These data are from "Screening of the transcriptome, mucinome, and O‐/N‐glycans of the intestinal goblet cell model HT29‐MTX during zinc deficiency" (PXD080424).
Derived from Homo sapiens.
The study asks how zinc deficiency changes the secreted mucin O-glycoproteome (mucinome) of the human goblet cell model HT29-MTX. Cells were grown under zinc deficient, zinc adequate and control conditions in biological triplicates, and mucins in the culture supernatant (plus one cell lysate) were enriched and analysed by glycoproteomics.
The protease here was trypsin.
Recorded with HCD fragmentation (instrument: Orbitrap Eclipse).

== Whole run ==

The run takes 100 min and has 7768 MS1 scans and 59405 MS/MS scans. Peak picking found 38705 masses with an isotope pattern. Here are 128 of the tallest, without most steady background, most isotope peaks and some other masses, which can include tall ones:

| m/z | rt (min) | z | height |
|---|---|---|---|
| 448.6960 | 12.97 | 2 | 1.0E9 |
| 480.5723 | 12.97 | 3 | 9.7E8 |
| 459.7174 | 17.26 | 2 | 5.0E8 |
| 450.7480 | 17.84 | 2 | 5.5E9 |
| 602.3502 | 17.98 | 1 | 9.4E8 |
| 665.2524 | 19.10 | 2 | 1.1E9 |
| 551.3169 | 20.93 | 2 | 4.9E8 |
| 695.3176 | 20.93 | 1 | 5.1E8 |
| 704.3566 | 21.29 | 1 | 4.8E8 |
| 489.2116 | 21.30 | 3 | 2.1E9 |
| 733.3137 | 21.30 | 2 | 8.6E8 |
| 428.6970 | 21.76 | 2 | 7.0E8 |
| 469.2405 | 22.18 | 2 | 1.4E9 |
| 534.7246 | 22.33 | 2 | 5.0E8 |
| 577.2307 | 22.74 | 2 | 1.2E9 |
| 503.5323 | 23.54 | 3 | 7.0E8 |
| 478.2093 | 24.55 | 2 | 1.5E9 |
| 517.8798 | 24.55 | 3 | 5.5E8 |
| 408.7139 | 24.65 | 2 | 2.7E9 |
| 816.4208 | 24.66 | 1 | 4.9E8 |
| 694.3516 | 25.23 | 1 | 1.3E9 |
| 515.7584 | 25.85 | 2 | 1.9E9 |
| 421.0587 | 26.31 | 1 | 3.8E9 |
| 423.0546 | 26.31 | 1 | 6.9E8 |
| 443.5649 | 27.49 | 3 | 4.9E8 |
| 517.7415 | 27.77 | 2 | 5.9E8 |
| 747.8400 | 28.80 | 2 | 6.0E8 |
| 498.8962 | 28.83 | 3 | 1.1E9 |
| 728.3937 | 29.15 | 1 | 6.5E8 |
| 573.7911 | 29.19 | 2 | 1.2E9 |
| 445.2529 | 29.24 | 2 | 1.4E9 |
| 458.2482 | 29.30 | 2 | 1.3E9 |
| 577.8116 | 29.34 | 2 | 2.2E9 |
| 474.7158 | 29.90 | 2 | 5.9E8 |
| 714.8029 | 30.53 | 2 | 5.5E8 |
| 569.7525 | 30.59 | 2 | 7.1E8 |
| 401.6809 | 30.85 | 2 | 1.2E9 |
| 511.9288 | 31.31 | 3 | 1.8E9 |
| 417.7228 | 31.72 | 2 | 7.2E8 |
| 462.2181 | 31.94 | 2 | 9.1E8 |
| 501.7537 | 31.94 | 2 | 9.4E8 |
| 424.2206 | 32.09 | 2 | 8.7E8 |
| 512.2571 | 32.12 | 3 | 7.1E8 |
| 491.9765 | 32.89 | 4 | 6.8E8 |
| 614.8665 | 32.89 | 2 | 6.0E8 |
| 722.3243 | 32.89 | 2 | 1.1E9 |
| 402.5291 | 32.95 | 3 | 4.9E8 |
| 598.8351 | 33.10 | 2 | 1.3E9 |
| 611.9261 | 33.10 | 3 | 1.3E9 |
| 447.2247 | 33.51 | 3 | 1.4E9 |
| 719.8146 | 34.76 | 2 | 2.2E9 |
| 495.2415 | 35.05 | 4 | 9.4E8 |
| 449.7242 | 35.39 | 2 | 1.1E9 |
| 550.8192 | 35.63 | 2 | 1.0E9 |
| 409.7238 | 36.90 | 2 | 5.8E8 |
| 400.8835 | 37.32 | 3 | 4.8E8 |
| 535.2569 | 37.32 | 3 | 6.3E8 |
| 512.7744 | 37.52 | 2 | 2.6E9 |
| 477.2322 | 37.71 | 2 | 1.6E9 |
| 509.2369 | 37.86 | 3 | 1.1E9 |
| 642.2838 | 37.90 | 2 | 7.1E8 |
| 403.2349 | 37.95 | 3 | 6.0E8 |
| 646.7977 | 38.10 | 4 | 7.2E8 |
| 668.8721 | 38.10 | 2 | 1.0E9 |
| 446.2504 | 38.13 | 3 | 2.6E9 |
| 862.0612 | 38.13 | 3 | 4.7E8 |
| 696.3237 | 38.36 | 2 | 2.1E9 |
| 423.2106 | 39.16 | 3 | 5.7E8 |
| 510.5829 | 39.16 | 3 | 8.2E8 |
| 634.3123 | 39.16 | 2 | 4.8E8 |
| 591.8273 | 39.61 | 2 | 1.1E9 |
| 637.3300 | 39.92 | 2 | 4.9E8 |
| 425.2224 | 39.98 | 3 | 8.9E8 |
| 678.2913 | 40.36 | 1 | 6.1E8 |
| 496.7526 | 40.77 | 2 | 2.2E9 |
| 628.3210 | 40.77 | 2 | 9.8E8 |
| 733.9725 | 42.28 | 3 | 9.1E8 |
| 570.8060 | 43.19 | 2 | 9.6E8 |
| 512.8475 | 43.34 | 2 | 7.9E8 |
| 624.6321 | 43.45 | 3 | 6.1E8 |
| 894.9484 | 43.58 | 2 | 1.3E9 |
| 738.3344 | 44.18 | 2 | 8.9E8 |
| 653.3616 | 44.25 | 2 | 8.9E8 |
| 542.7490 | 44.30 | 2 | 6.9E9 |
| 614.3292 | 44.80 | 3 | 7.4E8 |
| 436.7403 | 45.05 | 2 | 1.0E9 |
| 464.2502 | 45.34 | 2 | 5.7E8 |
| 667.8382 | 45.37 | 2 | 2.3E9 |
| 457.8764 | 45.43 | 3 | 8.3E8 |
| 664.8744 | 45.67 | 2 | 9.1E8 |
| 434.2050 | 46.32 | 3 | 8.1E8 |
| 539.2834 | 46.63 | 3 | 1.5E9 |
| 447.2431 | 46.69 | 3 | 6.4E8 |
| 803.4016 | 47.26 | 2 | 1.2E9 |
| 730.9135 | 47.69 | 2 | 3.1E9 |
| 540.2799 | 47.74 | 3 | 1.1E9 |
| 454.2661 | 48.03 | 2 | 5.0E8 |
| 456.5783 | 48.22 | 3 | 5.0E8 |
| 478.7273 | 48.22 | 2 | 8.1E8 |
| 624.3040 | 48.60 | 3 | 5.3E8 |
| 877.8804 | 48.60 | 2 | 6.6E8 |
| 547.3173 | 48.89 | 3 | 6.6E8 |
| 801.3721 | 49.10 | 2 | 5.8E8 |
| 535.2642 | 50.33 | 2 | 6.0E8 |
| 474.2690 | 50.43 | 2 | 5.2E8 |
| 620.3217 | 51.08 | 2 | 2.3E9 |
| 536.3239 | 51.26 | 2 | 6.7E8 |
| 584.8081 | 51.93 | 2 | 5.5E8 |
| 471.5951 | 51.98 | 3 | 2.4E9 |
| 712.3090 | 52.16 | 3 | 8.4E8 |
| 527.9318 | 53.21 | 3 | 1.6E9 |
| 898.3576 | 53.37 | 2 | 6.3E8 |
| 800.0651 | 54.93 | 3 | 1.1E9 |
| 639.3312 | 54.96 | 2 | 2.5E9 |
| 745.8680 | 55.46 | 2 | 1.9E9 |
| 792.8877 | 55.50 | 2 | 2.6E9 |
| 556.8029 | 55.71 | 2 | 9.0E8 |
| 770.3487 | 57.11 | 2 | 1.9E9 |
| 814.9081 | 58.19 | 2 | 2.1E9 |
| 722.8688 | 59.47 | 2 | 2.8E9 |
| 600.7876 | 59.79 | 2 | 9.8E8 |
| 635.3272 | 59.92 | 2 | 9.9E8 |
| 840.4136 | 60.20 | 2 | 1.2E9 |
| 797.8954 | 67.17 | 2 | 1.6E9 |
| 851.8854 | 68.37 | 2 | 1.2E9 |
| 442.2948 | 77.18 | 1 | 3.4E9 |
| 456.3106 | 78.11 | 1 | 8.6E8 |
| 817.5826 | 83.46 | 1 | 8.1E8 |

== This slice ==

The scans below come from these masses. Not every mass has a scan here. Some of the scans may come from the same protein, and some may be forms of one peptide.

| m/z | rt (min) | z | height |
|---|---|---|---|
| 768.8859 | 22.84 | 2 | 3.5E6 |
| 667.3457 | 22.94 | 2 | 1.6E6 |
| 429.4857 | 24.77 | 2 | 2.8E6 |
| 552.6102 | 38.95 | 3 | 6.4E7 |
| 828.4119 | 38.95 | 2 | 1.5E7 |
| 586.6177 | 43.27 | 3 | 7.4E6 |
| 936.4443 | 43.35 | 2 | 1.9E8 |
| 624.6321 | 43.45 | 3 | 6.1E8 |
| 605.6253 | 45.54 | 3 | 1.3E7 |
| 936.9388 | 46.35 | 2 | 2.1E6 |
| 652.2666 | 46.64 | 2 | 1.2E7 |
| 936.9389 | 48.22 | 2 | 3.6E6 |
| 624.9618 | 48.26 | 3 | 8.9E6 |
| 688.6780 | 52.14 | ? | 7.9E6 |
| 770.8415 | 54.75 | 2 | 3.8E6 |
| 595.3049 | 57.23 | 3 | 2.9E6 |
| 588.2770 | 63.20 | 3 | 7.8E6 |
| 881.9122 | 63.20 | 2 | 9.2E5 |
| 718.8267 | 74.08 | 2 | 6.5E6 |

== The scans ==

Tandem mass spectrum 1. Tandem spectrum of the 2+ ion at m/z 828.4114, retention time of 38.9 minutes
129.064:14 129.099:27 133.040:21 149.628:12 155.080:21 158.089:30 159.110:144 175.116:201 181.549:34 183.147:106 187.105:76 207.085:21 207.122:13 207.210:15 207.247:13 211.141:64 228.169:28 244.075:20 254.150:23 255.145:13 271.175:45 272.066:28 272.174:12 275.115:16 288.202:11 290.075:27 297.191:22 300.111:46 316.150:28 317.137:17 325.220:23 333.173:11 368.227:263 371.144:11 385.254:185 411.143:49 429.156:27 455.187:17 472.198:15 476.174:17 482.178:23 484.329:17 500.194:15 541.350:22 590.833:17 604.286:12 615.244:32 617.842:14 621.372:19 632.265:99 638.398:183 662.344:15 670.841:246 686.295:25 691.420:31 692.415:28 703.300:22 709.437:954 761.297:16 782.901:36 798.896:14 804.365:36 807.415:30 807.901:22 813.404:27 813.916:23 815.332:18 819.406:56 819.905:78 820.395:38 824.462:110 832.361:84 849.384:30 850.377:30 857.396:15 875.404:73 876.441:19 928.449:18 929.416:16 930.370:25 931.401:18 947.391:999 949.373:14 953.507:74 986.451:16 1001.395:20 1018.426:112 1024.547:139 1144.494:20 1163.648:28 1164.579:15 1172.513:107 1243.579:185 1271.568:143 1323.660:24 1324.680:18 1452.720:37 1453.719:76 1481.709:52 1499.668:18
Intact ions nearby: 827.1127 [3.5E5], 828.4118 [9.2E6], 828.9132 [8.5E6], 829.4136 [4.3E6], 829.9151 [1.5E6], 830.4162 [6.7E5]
Suggested sequence: SVEC(cam)RAEDAPGVPLR
How sure: confident, 99%
Source protein: Mucin-5AC (MUC5AC, P98088)
Ions assigned: 175.116 is y1, 288.202 is y2, 385.254 is y3, 484.329 is y4, 541.350 is y5, 638.398 is y6, 709.437 is y7, 824.462 is y8, 953.507 is y9, 1024.547 is y10, 590.833 is y11++, 670.841 is y12++, 187.105 is b2, 316.150 is b3, 476.174 is b4, 832.361 is b7, 947.391 is b8, 1018.426 is b9, 1172.513 is b11, 1271.568 is b12, 1481.709 is b14, 271.175 is y2-NH3, 368.227 is y3-NH3, 621.372 is y6-NH3, 692.415 is y7-NH3, 1323.660 is y12-NH3, 686.295 is b6-NH3, 815.332 is b7-NH3, 930.370 is b8-NH3, 1001.395 is b9-NH3, 159.110 is a2, 804.365 is a7, 1243.579 is a12, 1453.719 is a14, 819.406 is precursor-H2O++, 819.905 is precursor-NH3++, 155.080 is int PG, 254.150 is int PGV, 317.137 is int C(cam)R

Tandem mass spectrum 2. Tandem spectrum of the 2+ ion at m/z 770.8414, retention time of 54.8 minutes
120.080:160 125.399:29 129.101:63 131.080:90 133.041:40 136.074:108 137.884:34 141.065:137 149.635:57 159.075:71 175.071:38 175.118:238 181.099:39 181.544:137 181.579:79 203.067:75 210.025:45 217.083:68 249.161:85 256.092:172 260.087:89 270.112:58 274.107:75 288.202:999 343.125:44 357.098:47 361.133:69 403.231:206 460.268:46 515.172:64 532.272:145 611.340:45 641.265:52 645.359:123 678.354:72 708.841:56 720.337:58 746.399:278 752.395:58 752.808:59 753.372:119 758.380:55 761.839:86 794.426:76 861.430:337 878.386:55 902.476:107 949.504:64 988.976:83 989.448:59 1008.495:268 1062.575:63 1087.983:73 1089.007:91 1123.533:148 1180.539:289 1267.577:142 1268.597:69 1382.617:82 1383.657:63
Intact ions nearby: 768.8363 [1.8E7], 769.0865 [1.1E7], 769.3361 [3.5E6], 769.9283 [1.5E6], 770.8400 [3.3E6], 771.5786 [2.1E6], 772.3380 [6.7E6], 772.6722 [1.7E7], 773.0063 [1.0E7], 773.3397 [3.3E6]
Suggested sequence: GTDSGDFDTLEN(deam)LR
How sure: confident, 99%
Source protein: Mucin-5AC (MUC5AC, P98088)
Ions assigned: 175.118 is y1, 288.202 is y2, 403.231 is y3, 532.272 is y4, 645.359 is y5, 746.399 is y6, 861.430 is y7, 1008.495 is y8, 1123.533 is y9, 1180.539 is y10, 1267.577 is y11, 1382.617 is y12, 159.075 is b2, 274.107 is b3, 361.133 is b4, 141.065 is b2-H2O, 256.092 is b3-H2O, 343.125 is b4-H2O, 515.172 is b6-H2O, 131.080 is a2, 761.839 is precursor-H2O++, 175.071 is int DS-CO, 203.067 is int DS, 217.083 is int TD, 260.087 is int DSG, 120.080 is imm. F

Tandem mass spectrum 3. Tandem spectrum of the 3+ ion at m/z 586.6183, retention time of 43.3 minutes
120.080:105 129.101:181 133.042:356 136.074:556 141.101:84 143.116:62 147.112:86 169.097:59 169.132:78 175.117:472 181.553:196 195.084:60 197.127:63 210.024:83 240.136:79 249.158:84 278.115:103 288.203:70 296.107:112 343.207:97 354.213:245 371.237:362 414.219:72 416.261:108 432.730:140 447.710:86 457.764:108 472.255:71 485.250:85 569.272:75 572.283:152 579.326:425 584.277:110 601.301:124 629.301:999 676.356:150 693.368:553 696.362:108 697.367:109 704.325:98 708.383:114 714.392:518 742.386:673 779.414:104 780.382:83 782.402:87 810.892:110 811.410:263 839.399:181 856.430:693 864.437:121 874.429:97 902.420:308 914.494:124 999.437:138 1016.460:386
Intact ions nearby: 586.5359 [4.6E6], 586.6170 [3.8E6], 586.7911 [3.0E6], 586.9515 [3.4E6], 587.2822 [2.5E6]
Suggested sequence: REQASGLC(cam)YNYQIR
How sure: confident, 99%
Source protein: Mucin-5AC (MUC5AC, P98088)
Ions assigned: 175.117 is y1, 288.203 is y2, 416.261 is y3, 579.326 is y4, 693.368 is y5, 856.430 is y6, 1016.460 is y7, 485.250 is b4, 572.283 is b5, 629.301 is b6, 742.386 is b7, 902.420 is b8, 839.399 is y6-NH3, 999.437 is y7-NH3, 714.392 is a7, 278.115 is int YN, 133.042 is imm. C(cam), 136.074 is imm. Y

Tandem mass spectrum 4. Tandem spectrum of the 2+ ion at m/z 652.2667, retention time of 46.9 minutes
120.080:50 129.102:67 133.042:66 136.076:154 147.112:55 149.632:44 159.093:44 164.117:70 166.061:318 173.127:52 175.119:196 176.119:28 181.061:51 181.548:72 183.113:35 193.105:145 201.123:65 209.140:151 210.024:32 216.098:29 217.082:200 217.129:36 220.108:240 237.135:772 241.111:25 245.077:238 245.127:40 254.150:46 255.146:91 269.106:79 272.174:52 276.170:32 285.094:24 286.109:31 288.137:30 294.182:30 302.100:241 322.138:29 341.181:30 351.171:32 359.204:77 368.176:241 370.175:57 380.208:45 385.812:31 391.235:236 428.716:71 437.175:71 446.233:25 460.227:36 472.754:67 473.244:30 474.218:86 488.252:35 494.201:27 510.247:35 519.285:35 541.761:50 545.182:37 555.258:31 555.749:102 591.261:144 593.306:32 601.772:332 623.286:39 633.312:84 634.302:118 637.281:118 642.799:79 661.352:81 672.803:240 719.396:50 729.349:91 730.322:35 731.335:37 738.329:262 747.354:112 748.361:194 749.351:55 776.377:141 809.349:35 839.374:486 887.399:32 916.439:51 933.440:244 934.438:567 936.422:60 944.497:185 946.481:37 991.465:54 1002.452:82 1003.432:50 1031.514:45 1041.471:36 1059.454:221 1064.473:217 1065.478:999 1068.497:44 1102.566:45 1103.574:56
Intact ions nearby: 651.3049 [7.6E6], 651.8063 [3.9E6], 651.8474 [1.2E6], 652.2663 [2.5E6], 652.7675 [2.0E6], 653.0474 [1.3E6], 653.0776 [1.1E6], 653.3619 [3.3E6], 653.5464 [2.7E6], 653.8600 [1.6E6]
Suggested sequence: DEGYTFCESPR
How sure: confident, 99%
Source protein: Mucin-5AC (MUC5AC, P98088)
Ions assigned: 175.119 is y1, 272.174 is y2, 359.204 is y3, 488.252 is y4, 591.261 is y5, 738.329 is y6, 839.374 is y7, 1002.452 is y8, 1059.454 is y9, 245.077 is b2, 302.100 is b3, 255.146 is y2-NH3, 1041.471 is y9-H2O, 217.082 is a2, 120.080 is imm. F, 136.076 is imm. Y

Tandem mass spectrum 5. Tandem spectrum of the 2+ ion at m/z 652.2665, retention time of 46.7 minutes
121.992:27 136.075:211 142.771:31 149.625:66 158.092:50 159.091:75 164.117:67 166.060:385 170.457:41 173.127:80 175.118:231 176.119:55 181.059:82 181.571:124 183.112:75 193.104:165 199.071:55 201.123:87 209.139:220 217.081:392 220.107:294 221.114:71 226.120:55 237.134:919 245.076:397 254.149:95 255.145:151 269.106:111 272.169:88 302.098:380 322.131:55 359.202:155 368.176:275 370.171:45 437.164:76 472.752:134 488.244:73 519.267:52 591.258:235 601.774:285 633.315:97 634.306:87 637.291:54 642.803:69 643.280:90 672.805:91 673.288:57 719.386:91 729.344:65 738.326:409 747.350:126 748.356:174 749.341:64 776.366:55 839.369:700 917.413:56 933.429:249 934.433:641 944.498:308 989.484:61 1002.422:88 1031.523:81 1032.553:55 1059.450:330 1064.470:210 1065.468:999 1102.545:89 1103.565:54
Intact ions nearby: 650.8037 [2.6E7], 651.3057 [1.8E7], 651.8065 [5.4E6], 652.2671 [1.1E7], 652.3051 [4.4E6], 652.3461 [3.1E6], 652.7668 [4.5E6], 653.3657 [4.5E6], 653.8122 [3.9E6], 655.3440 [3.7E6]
Same precursor as scan 4 and at about the same time. Recurring here: that scan's y1, y2, y3, y4, y5, y6, y7 and y9.
Suggested sequence: DEGYTFCESPR
How sure: confident, 99%
Source protein: Mucin-5AC (MUC5AC, P98088)
Ions assigned: 175.118 is y1, 272.169 is y2, 359.202 is y3, 488.244 is y4, 591.258 is y5, 738.326 is y6, 839.369 is y7, 1002.422 is y8, 1059.450 is y9, 245.076 is b2, 302.098 is b3, 158.092 is y1-NH3, 255.145 is y2-NH3, 217.081 is a2, 136.075 is imm. Y, 176.119 is y1 iso1

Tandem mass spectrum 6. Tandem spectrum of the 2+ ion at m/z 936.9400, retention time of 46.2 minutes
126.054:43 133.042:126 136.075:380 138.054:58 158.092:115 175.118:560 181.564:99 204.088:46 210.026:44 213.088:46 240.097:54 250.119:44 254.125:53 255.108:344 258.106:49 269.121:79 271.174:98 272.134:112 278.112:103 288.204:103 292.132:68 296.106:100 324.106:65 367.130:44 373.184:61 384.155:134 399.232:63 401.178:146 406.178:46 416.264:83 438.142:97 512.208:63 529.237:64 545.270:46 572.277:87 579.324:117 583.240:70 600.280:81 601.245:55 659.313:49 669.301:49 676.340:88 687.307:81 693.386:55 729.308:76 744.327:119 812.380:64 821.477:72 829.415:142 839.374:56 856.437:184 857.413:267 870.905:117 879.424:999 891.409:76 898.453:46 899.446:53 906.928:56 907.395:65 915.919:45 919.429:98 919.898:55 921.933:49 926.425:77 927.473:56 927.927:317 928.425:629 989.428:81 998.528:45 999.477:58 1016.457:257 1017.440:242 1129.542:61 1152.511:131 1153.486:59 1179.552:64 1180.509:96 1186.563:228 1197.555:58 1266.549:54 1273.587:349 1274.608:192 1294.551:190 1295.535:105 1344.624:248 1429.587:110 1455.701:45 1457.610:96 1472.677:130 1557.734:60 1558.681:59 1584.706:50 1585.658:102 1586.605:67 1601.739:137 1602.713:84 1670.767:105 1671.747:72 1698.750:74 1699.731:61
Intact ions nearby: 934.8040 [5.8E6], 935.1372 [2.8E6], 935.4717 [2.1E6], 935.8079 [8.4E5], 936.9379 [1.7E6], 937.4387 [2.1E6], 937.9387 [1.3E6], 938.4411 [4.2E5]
Compared with scan 3, this peptide measures about 115.03 Da heavier. Shared peaks include that scan's y1, y2, y3, y4, y6 and y7. Shifted by that mass: that scan's b4 to 600.280 (b5 here), b5 to 687.307 (b6 here), b6 to 744.327 (b7 here), b7 to 857.413 (b8 here), b8 to 1017.440 (b9 here).
Suggested sequence: N(deam)REQASGLC(cam)YNYQIR
How sure: confident, 99%
Source protein: Mucin-5AC (MUC5AC, P98088)
Ions assigned: 175.118 is y1, 288.204 is y2, 416.264 is y3, 579.324 is y4, 856.437 is y6, 1016.457 is y7, 1129.542 is y8, 1186.563 is y9, 1273.587 is y10, 1344.624 is y11, 1472.677 is y12, 1601.739 is y13, 879.424 is y14++, 272.134 is b2, 401.178 is b3, 529.237 is b4, 600.280 is b5, 687.307 is b6, 744.327 is b7, 857.413 is b8, 1017.440 is b9, 1180.509 is b10, 1294.551 is b11, 1457.610 is b12, 729.308 is b12++, 1585.658 is b13, 1698.750 is b14, 158.092 is y1-NH3, 271.174 is y2-NH3, 399.232 is y3-NH3, 676.340 is y5-NH3, 1584.706 is y13-NH3, 870.905 is y14-NH3++, 254.125 is b2-H2O, 255.108 is b2-NH3, 384.155 is b3-NH3, 512.208 is b4-NH3, 583.240 is b5-NH3, 669.301 is b6-H2O, 373.184 is a3, 572.277 is a5, 659.313 is a6, 829.415 is a8, 1152.511 is a10, 1266.549 is a11, 1670.767 is a14, 927.927 is precursor-H2O++, 928.425 is precursor-NH3++, 240.097 is int EQ-H2O, 250.119 is int YN-CO, 258.106 is int EQ, 278.112 is int YN, 438.142 is int C(cam)YN, 133.042 is imm. C(cam), 136.075 is imm. Y

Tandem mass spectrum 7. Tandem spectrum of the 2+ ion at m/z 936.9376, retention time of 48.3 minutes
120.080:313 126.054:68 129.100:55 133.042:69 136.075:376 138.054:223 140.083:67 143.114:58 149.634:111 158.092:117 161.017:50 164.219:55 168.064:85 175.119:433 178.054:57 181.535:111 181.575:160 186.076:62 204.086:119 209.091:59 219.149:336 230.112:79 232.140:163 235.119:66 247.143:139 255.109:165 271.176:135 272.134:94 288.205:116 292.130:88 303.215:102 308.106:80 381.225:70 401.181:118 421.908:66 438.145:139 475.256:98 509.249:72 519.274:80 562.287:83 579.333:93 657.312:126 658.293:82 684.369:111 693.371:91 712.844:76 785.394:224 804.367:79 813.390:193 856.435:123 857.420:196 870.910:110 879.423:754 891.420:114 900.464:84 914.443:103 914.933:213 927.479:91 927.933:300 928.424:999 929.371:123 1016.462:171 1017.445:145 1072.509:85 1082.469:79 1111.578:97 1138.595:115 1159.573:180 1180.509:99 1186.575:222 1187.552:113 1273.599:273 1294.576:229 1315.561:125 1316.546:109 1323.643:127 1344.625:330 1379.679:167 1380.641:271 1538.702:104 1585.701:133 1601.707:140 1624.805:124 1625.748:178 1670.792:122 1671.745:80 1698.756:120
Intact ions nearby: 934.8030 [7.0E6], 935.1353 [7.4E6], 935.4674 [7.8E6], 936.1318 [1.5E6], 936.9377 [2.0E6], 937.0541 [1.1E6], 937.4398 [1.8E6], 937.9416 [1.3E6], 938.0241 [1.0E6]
Same precursor as scan 6, but 2 min later. Shared peaks include that scan's y2, y4, y6, y7, y9, y10, y11 and y14++.
Suggested sequence: N(deam)REQASGLC(cam)YNYQIR
How sure: confident, 99%
Source protein: Mucin-5AC (MUC5AC, P98088)
Ions assigned: 175.119 is y1, 288.205 is y2, 579.333 is y4, 693.371 is y5, 856.435 is y6, 1016.462 is y7, 1186.575 is y9, 1273.599 is y10, 1344.625 is y11, 879.423 is y14++, 272.134 is b2, 401.181 is b3, 857.420 is b8, 1017.445 is b9, 1180.509 is b10, 1585.701 is b13, 1698.756 is b14, 158.092 is y1-NH3, 271.176 is y2-NH3, 870.910 is y14-NH3++, 255.109 is b2-NH3, 927.933 is precursor-H2O++, 928.424 is precursor-NH3++, 292.130 is int YQ, 438.145 is int C(cam)YN, 133.042 is imm. C(cam), 136.075 is imm. Y

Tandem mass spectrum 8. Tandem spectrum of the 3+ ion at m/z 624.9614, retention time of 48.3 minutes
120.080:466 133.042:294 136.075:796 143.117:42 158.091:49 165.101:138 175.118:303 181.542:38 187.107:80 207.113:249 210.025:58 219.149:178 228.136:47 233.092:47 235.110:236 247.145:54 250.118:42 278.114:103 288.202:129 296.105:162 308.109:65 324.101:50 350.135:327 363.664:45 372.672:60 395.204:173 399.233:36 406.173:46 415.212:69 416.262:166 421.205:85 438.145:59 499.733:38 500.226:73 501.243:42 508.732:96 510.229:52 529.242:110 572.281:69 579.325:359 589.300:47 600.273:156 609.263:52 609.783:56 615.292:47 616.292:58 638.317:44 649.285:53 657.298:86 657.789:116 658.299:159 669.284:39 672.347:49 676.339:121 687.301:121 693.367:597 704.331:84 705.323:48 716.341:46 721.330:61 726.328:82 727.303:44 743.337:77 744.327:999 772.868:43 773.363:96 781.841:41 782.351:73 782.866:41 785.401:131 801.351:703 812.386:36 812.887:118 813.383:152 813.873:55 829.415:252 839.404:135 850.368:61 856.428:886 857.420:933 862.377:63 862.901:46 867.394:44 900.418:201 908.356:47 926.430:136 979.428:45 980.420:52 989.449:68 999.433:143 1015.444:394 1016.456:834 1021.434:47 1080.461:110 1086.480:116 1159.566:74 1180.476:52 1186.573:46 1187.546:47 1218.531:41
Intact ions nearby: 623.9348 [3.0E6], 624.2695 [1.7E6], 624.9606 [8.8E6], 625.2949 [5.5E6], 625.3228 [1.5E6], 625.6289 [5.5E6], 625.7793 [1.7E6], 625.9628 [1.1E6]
Same neutral mass as scan 7, in a different charge state and at about the same time. Recurring here: that scan's b8, y1, y2, y4, y5, y6, y7 and y9.
Suggested sequence: N(deam)REQASGLC(cam)YNYQIR
How sure: fairly confident, 90%
Other candidates: NREQ(deam)ASGLC(cam)YNYQIR (doubtful, 10%)
Source protein: Mucin-5AC (MUC5AC, P98088)
Ions assigned for the leading candidate: 175.118 is y1, 288.202 is y2, 416.262 is y3, 579.325 is y4, 693.367 is y5, 856.428 is y6, 1016.456 is y7, 508.732 is y7++, 1186.573 is y9, 529.242 is b4, 600.273 is b5, 687.301 is b6, 744.327 is b7, 372.672 is b7++, 857.420 is b8, 158.091 is y1-NH3, 399.233 is y3-NH3, 676.339 is y5-NH3, 669.284 is b6-H2O, 726.328 is b7-H2O, 727.303 is b7-NH3, 363.664 is b7-H2O++, 839.404 is b8-H2O, 999.433 is b9-H2O, 500.226 is b9-H2O++, 501.243 is a4, 572.281 is a5, 829.415 is a8, 250.118 is int YN-CO, 278.114 is int YN, 296.105 is int C(cam)Y-CO, 324.101 is int C(cam)Y, 406.173 is int NYQ, 438.145 is int C(cam)YN, 133.042 is imm. C(cam), 136.075 is imm. Y

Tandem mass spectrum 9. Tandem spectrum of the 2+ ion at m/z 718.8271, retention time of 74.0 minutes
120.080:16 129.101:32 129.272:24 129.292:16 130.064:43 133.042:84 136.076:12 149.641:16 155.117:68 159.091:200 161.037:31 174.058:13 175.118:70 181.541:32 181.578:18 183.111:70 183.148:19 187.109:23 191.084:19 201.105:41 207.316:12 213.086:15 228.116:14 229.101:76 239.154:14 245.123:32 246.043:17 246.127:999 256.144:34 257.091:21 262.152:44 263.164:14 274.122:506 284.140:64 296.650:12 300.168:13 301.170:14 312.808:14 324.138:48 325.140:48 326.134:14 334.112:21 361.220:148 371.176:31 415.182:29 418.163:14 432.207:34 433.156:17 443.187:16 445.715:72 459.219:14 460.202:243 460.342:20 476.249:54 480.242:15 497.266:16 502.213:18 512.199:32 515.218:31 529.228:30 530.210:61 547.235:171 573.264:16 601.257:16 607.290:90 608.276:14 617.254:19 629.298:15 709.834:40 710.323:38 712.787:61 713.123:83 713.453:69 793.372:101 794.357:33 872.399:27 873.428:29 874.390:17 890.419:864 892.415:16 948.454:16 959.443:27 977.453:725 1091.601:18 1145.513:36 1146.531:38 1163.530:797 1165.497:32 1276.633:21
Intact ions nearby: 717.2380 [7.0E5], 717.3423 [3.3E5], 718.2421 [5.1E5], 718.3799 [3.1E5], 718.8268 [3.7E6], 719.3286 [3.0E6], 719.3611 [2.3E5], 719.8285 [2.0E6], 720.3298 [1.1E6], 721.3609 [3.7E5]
Suggested sequence: C(cam)LWSPWMDVSR
How sure: confident, 99%
Source protein: Mucin-5AC (MUC5AC, P98088)
Ions assigned: 175.118 is y1, 262.152 is y2, 361.220 is y3, 476.249 is y4, 607.290 is y5, 793.372 is y6, 890.419 is y7, 445.715 is y7++, 977.453 is y8, 1163.530 is y9, 1276.633 is y10, 274.122 is b2, 460.202 is b3, 547.235 is b4, 245.123 is y2-NH3, 459.219 is y4-NH3, 872.399 is y7-H2O, 959.443 is y8-H2O, 1145.513 is y9-H2O, 573.264 is y9-H2O++, 529.228 is b4-H2O, 133.042 is a1, 246.127 is a2, 432.207 is a3, 709.834 is precursor-H2O++, 710.323 is precursor-NH3++, 187.109 is int VS, 256.144 is int PW-CO, 284.140 is int PW, 415.182 is int PWM, 433.156 is int WMD, 502.213 is int SPWM, 530.210 is int PWMD, 159.091 is imm. W

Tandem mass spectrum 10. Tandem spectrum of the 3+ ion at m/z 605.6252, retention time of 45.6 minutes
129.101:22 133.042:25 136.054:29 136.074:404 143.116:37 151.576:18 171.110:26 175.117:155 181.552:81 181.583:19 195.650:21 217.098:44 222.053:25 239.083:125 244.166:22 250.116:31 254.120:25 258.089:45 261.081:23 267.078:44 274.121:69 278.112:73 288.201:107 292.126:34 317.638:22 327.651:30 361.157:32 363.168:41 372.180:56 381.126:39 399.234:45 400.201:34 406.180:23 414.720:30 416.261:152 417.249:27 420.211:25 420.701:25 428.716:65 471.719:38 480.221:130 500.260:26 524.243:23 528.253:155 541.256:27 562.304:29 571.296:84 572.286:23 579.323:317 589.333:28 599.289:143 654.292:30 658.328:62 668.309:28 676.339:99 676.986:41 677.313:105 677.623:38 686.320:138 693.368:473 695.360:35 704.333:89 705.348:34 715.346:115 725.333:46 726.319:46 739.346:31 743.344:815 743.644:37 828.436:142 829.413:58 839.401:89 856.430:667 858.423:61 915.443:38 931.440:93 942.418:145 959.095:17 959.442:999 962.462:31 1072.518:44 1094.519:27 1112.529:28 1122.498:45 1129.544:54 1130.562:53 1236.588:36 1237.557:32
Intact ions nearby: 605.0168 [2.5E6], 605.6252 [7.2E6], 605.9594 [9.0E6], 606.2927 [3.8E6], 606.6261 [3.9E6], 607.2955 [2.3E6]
Compared with scan 3, the neutral mass is about 57.02 Da heavier. The peaks in common include scan 3's y1, y2, y3, y4 and y5. Moved by the same mass: scan 3's b6 to 686.320, b8 to 959.442 (b9 here).
Suggested sequence: NREQASGLCYNYQIR
How sure: confident, 99%
Source protein: Mucin-5AC (MUC5AC, P98088)
Ions assigned: 175.117 is y1, 288.201 is y2, 416.261 is y3, 579.323 is y4, 693.368 is y5, 1072.518 is y8, 1129.544 is y9, 528.253 is b4, 599.289 is b5, 686.320 is b6, 743.344 is b7, 372.180 is b7++, 856.430 is b8, 428.716 is b8++, 959.442 is b9, 480.221 is b9++, 1122.498 is b10, 399.234 is y3-NH3, 562.304 is y4-NH3, 676.339 is y5-NH3, 1112.529 is y9-NH3, 254.120 is b2-NH3, 668.309 is b6-H2O, 725.333 is b7-H2O, 726.319 is b7-NH3, 363.168 is b7-H2O++, 839.401 is b8-NH3, 942.418 is b9-NH3, 500.260 is a4, 571.296 is a5, 658.328 is a6, 715.346 is a7, 828.436 is a8, 931.440 is a9, 239.083 is int CY-CO, 250.116 is int YN-CO, 267.078 is int CY, 274.121 is int GLC, 278.112 is int YN, 292.126 is int YQ, 136.074 is imm. Y

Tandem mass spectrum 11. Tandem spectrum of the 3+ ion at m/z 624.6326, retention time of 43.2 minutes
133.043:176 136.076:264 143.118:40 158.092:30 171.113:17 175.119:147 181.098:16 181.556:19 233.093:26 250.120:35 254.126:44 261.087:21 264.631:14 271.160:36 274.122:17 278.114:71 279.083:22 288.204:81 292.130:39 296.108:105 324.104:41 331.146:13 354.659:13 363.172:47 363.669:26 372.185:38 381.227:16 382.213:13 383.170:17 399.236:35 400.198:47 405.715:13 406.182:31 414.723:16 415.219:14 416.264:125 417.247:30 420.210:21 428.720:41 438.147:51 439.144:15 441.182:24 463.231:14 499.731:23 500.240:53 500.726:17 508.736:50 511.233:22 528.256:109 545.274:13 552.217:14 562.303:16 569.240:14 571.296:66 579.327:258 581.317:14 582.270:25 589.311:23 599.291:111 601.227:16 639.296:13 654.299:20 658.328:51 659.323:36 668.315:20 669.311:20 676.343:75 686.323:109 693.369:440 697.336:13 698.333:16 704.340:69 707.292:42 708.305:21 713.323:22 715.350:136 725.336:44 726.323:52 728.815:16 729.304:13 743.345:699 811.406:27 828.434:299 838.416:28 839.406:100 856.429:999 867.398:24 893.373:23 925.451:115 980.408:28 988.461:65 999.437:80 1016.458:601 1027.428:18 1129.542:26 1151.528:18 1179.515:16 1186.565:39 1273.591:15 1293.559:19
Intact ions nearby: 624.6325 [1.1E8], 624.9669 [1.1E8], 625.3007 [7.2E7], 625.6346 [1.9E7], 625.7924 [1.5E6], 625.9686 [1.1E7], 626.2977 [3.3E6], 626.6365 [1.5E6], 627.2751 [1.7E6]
Relative to scan 10, this peptide measures about 57.02 Da heavier. Shared peaks include that scan's b7, b8, b8++, y1, y2, y3, y4 and y5. Moved by the same mass, divided by the ion's charge: scan 10's b9 to 1016.458, b9++ to 508.736, b10 to 1179.515, y8 to 1129.542, y9 to 1186.565.
Suggested sequence: NREQASGLC(cam)YNYQIR
How sure: confident, 99%
Source protein: Mucin-5AC (MUC5AC, P98088)
Ions assigned: 175.119 is y1, 288.204 is y2, 416.264 is y3, 579.327 is y4, 693.369 is y5, 1129.542 is y8, 1186.565 is y9, 1273.591 is y10, 400.198 is b3, 528.256 is b4, 264.631 is b4++, 599.291 is b5, 686.323 is b6, 743.345 is b7, 856.429 is b8, 428.720 is b8++, 1016.458 is b9, 508.736 is b9++, 1179.515 is b10, 1293.559 is b11, 728.815 is b12++, 158.092 is y1-NH3, 399.236 is y3-NH3, 562.303 is y4-NH3, 676.343 is y5-NH3, 254.126 is b2-NH3, 383.170 is b3-NH3, 511.233 is b4-NH3, 582.270 is b5-NH3, 668.315 is b6-H2O, 725.336 is b7-H2O, 726.323 is b7-NH3, 363.172 is b7-H2O++, 363.669 is b7-NH3++, 838.416 is b8-H2O, 839.406 is b8-NH3, 420.210 is b8-NH3++, 999.437 is b9-NH3, 499.731 is b9-H2O++, 571.296 is a5, 658.328 is a6, 715.350 is a7, 828.434 is a8, 988.461 is a9, 1151.528 is a10, 143.118 is int GL-CO, 171.113 is int GL, 250.120 is int YN-CO, 274.122 is int LC(cam), 278.114 is int YN, 292.130 is int YQ, 296.108 is int C(cam)Y-CO, 324.104 is int C(cam)Y, 331.146 is int GLC(cam), 438.147 is int C(cam)YN, 569.240 is int YNYQ, 133.043 is imm. C(cam), 136.076 is imm. Y

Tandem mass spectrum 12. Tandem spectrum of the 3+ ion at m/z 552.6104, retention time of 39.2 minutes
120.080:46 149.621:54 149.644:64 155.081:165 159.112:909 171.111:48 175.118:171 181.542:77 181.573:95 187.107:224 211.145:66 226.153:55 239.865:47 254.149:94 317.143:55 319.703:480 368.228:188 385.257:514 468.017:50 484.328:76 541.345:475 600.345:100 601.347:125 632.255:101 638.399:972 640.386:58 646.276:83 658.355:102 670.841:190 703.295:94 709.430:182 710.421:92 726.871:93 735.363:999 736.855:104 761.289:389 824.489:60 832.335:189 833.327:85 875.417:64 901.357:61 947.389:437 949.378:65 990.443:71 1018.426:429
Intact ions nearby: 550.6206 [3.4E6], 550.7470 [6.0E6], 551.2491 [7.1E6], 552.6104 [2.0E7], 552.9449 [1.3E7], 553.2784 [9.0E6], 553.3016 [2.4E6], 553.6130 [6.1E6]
Same neutral mass as scan 1, at another charge and at about the same time. Shared peaks include that scan's b9, y1, y3, y4, y5, y6, y7 and y12++.
Suggested sequence: SVEC(cam)RAEDAPGVPLR
How sure: confident, 99%
Source protein: Mucin-5AC (MUC5AC, P98088)
Ions assigned: 175.118 is y1, 385.257 is y3, 484.328 is y4, 541.345 is y5, 638.399 is y6, 319.703 is y6++, 709.430 is y7, 670.841 is y12++, 735.363 is y13++, 187.107 is b2, 947.389 is b8, 1018.426 is b9, 368.228 is y3-NH3, 159.112 is a2, 155.081 is int PG, 211.145 is int PL, 254.149 is int PGV

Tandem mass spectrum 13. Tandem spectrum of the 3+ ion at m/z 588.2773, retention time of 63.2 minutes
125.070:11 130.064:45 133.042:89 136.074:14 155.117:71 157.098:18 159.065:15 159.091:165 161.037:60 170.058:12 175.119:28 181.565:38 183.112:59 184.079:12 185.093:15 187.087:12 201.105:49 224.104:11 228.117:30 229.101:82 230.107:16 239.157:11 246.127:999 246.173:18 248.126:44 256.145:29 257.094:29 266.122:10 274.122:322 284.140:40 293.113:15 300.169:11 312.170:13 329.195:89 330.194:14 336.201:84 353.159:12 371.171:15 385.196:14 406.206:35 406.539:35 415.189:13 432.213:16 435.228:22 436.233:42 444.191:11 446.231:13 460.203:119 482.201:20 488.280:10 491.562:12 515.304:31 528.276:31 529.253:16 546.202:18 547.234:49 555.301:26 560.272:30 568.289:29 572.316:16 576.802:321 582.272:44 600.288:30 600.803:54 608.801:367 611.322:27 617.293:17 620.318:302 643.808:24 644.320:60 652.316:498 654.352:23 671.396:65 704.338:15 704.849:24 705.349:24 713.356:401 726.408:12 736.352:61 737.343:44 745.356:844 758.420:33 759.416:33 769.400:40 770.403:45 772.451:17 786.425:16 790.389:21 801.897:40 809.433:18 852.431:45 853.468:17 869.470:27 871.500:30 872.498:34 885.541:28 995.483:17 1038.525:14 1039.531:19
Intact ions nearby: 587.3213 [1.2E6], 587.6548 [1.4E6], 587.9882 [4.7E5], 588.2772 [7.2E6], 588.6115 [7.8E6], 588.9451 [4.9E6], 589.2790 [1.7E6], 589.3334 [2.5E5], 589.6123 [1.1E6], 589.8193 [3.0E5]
Relative to scan 9, the neutral mass is about 326.17 Da heavier. Shared peaks include scan 9's b2, b3, b4 and y1. Shifted by that mass, divided by the ion's charge: scan 9's y7++ to 608.801 (y10++ here).
Suggested sequence: C(cam)LWSPWM(ox)DVSRPGR
How sure: confident, 98%
Source protein: Mucin-5AC (MUC5AC, P98088)
Ions assigned: 175.119 is y1, 329.195 is y3, 671.396 is y6, 336.201 is y6++, 786.425 is y7, 560.272 is y9++, 608.801 is y10++, 652.316 is y11++, 745.356 is y12++, 801.897 is y13++, 274.122 is b2, 460.203 is b3, 547.234 is b4, 312.170 is y3-NH3, 555.301 is y5-NH3, 769.400 is y7-NH3, 528.276 is y9-CH4SO++, 576.802 is y10-CH4SO++, 600.288 is y10-NH3++, 620.318 is y11-CH4SO++, 643.808 is y11-NH3++, 713.356 is y12-CH4SO++, 736.352 is y12-H2O++, 133.042 is a1, 246.127 is a2, 582.272 is precursor-H2O+++, 157.098 is int SP-CO, 185.093 is int SP, 256.145 is int PW-CO, 284.140 is int PW, 300.169 is int LW, 353.159 is int WSP-H2O, 371.171 is int WSP, 546.202 is int PWM(ox)D, 159.091 is imm. W
Probably co-isolated: HQGLPQEVLNENLLR [z=3] - 436.233 is b4, 758.420 is y6, 790.389 is b7, 871.500 is y7

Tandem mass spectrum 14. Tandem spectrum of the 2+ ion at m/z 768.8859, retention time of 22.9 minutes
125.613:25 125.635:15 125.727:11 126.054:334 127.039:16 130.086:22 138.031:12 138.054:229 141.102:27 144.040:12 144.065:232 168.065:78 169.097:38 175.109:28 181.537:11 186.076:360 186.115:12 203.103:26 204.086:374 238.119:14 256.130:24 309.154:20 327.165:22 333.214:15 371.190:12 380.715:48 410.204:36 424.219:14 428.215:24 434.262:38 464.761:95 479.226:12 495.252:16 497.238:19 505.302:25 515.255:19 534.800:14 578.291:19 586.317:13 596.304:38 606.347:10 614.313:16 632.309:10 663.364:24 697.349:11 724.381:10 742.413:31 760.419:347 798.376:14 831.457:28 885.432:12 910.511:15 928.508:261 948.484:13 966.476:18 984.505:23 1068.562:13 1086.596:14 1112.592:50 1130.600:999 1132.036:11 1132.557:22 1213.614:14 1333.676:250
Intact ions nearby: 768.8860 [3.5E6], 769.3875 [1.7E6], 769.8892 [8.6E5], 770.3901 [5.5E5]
Suggested sequence: TTPAPGTATSVK, carrying O-linked sugar of composition HexNAc2 (+406.159 Da) at an undetermined site
How sure: fairly confident, 90%
Source protein: Mucin-5AC (MUC5AC, P98088)
Ions assigned: 333.214 is y3, 434.262 is y4, 505.302 is y5, 606.347 is y6, 663.364 is y7, 760.419 is y8, 380.715 is y8++, 831.457 is y9, 928.508 is y10, 464.761 is y10++, 203.103 is b2, 371.190 is b4, 697.349 is b8, 885.432 is b10, 984.505 is b11, 130.086 is y1-NH3, 742.413 is y8-H2O, 910.511 is y10-H2O, 966.476 is b11-H2O, 175.109 is a2, 138.054 is ox HexNAc fragment, 144.065 is ox HexNAc fragment, 168.065 is ox HexNAc-2H2O, 186.076 is ox HexNAc-H2O, 204.086 is ox HexNAc, 1130.600 is Y0, 1333.676 is Y1, 141.102 is int PA-CO, 169.097 is int PA, 238.119 is int PGT-H2O, 256.130 is int PGT, 327.165 is int APGT, 424.219 is int PAPGT, 428.215 is int PGTAT

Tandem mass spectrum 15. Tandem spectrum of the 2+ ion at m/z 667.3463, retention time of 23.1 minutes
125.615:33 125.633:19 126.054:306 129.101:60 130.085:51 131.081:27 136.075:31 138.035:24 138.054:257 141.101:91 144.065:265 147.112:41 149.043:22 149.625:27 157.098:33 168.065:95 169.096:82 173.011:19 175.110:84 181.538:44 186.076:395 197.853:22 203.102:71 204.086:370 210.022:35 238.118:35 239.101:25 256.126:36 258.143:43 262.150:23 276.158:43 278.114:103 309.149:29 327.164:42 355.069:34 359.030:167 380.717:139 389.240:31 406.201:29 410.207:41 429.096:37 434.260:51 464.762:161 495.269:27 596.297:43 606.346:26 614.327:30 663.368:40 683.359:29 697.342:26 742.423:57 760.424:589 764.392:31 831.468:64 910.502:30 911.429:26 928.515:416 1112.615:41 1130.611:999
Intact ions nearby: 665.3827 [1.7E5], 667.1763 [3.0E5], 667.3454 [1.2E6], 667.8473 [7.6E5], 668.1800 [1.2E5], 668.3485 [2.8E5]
Suggested sequence: TTPAPGTATSVK plus O-linked sugar of composition HexNAc1 (+203.079 Da), site not determined
How sure: fairly confident, 90%
Source protein: Mucin-5AC (MUC5AC, P98088)
Ions assigned: 147.112 is y1, 434.260 is y4, 606.346 is y6, 663.368 is y7, 760.424 is y8, 380.717 is y8++, 831.468 is y9, 928.515 is y10, 464.762 is y10++, 203.102 is b2, 697.342 is b8, 129.101 is y1-H2O, 130.085 is y1-NH3, 742.423 is y8-H2O, 910.502 is y10-H2O, 175.110 is a2, 138.054 is ox HexNAc fragment, 144.065 is ox HexNAc fragment, 168.065 is ox HexNAc-2H2O, 186.076 is ox HexNAc-H2O, 204.086 is ox HexNAc, 1130.611 is Y0, 141.101 is int PA-CO, 169.096 is int PA, 327.164 is int APGT

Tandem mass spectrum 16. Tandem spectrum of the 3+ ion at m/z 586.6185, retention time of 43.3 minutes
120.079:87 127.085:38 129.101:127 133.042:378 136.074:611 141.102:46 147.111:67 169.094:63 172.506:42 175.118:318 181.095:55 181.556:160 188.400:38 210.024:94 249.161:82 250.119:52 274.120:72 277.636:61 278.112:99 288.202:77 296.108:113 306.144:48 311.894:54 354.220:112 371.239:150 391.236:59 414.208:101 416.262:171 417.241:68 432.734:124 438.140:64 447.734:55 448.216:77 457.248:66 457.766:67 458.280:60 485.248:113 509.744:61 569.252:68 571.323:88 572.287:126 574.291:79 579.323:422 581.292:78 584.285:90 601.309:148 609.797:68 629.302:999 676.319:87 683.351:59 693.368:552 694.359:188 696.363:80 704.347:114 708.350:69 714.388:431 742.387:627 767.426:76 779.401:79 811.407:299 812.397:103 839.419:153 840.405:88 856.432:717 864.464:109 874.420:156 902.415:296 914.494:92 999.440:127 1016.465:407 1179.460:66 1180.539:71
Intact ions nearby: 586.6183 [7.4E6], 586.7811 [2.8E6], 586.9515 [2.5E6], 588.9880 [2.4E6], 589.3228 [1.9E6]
The same precursor as scan 3 and at about the same time. Recurring here: scan 3's b8, y1, y2, y3, y4, y5, y6 and y7.
Suggested sequence: REQASGLC(cam)YNYQIR
How sure: confident, 99%
Source protein: Mucin-5AC (MUC5AC, P98088)
Ions assigned: 175.118 is y1, 288.202 is y2, 416.262 is y3, 579.323 is y4, 693.368 is y5, 856.432 is y6, 1016.465 is y7, 414.208 is b3, 485.248 is b4, 572.287 is b5, 629.302 is b6, 742.387 is b7, 902.415 is b8, 839.419 is y6-NH3, 999.440 is y7-NH3, 277.636 is b5-H2O++, 306.144 is b6-H2O++, 601.309 is a6, 714.388 is a7, 874.420 is a8, 250.119 is int YN-CO, 274.120 is int LC(cam), 278.112 is int YN, 133.042 is imm. C(cam), 136.074 is imm. Y

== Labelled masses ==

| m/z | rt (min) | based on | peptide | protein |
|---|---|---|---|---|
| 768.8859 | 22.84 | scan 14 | TTPAPGTATSVK with O-linked sugar of composition HexNAc2 (+406.159 Da) (unlocalised) | MUC5AC |
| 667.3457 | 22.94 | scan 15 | TTPAPGTATSVK + O-linked sugar of composition HexNAc1 (+203.079 Da) (site open) | MUC5AC |
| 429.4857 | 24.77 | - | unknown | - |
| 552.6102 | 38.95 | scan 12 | SVEC(cam)RAEDAPGVPLR | MUC5AC |
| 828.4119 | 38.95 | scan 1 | SVEC(cam)RAEDAPGVPLR | MUC5AC |
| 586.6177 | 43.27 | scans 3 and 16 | REQASGLC(cam)YNYQIR | MUC5AC |
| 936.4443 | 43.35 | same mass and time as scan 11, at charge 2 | NREQASGLC(cam)YNYQIR | MUC5AC |
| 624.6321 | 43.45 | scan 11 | NREQASGLC(cam)YNYQIR | MUC5AC |
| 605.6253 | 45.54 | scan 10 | NREQASGLCYNYQIR | MUC5AC |
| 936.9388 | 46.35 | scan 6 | N(deam)REQASGLC(cam)YNYQIR | MUC5AC |
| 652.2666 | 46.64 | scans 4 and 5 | DEGYTFCESPR | MUC5AC |
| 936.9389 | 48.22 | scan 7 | N(deam)REQASGLC(cam)YNYQIR | MUC5AC |
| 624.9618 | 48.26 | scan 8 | N(deam)REQASGLC(cam)YNYQIR (site uncertain) | MUC5AC |
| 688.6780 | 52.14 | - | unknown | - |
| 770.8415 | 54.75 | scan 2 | GTDSGDFDTLEN(deam)LR | MUC5AC |
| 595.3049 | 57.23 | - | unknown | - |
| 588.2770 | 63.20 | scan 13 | C(cam)LWSPWM(ox)DVSRPGR | MUC5AC |
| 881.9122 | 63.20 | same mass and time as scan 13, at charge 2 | C(cam)LWSPWM(ox)DVSRPGR | MUC5AC |
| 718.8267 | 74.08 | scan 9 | C(cam)LWSPWMDVSR | MUC5AC |

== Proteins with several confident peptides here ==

- Scans 1, 2, 3, 4, 5, 6, 7, 8, 9, 10, 11, 12, 13, 14, 15 and 16: 8 peptides of Mucin-5AC (MUC5AC, P98088). These scans cover residues 1387-1414, 1426-1440, 1458-1472, 1523-1534 and 1610-1620 of its 5654 residues.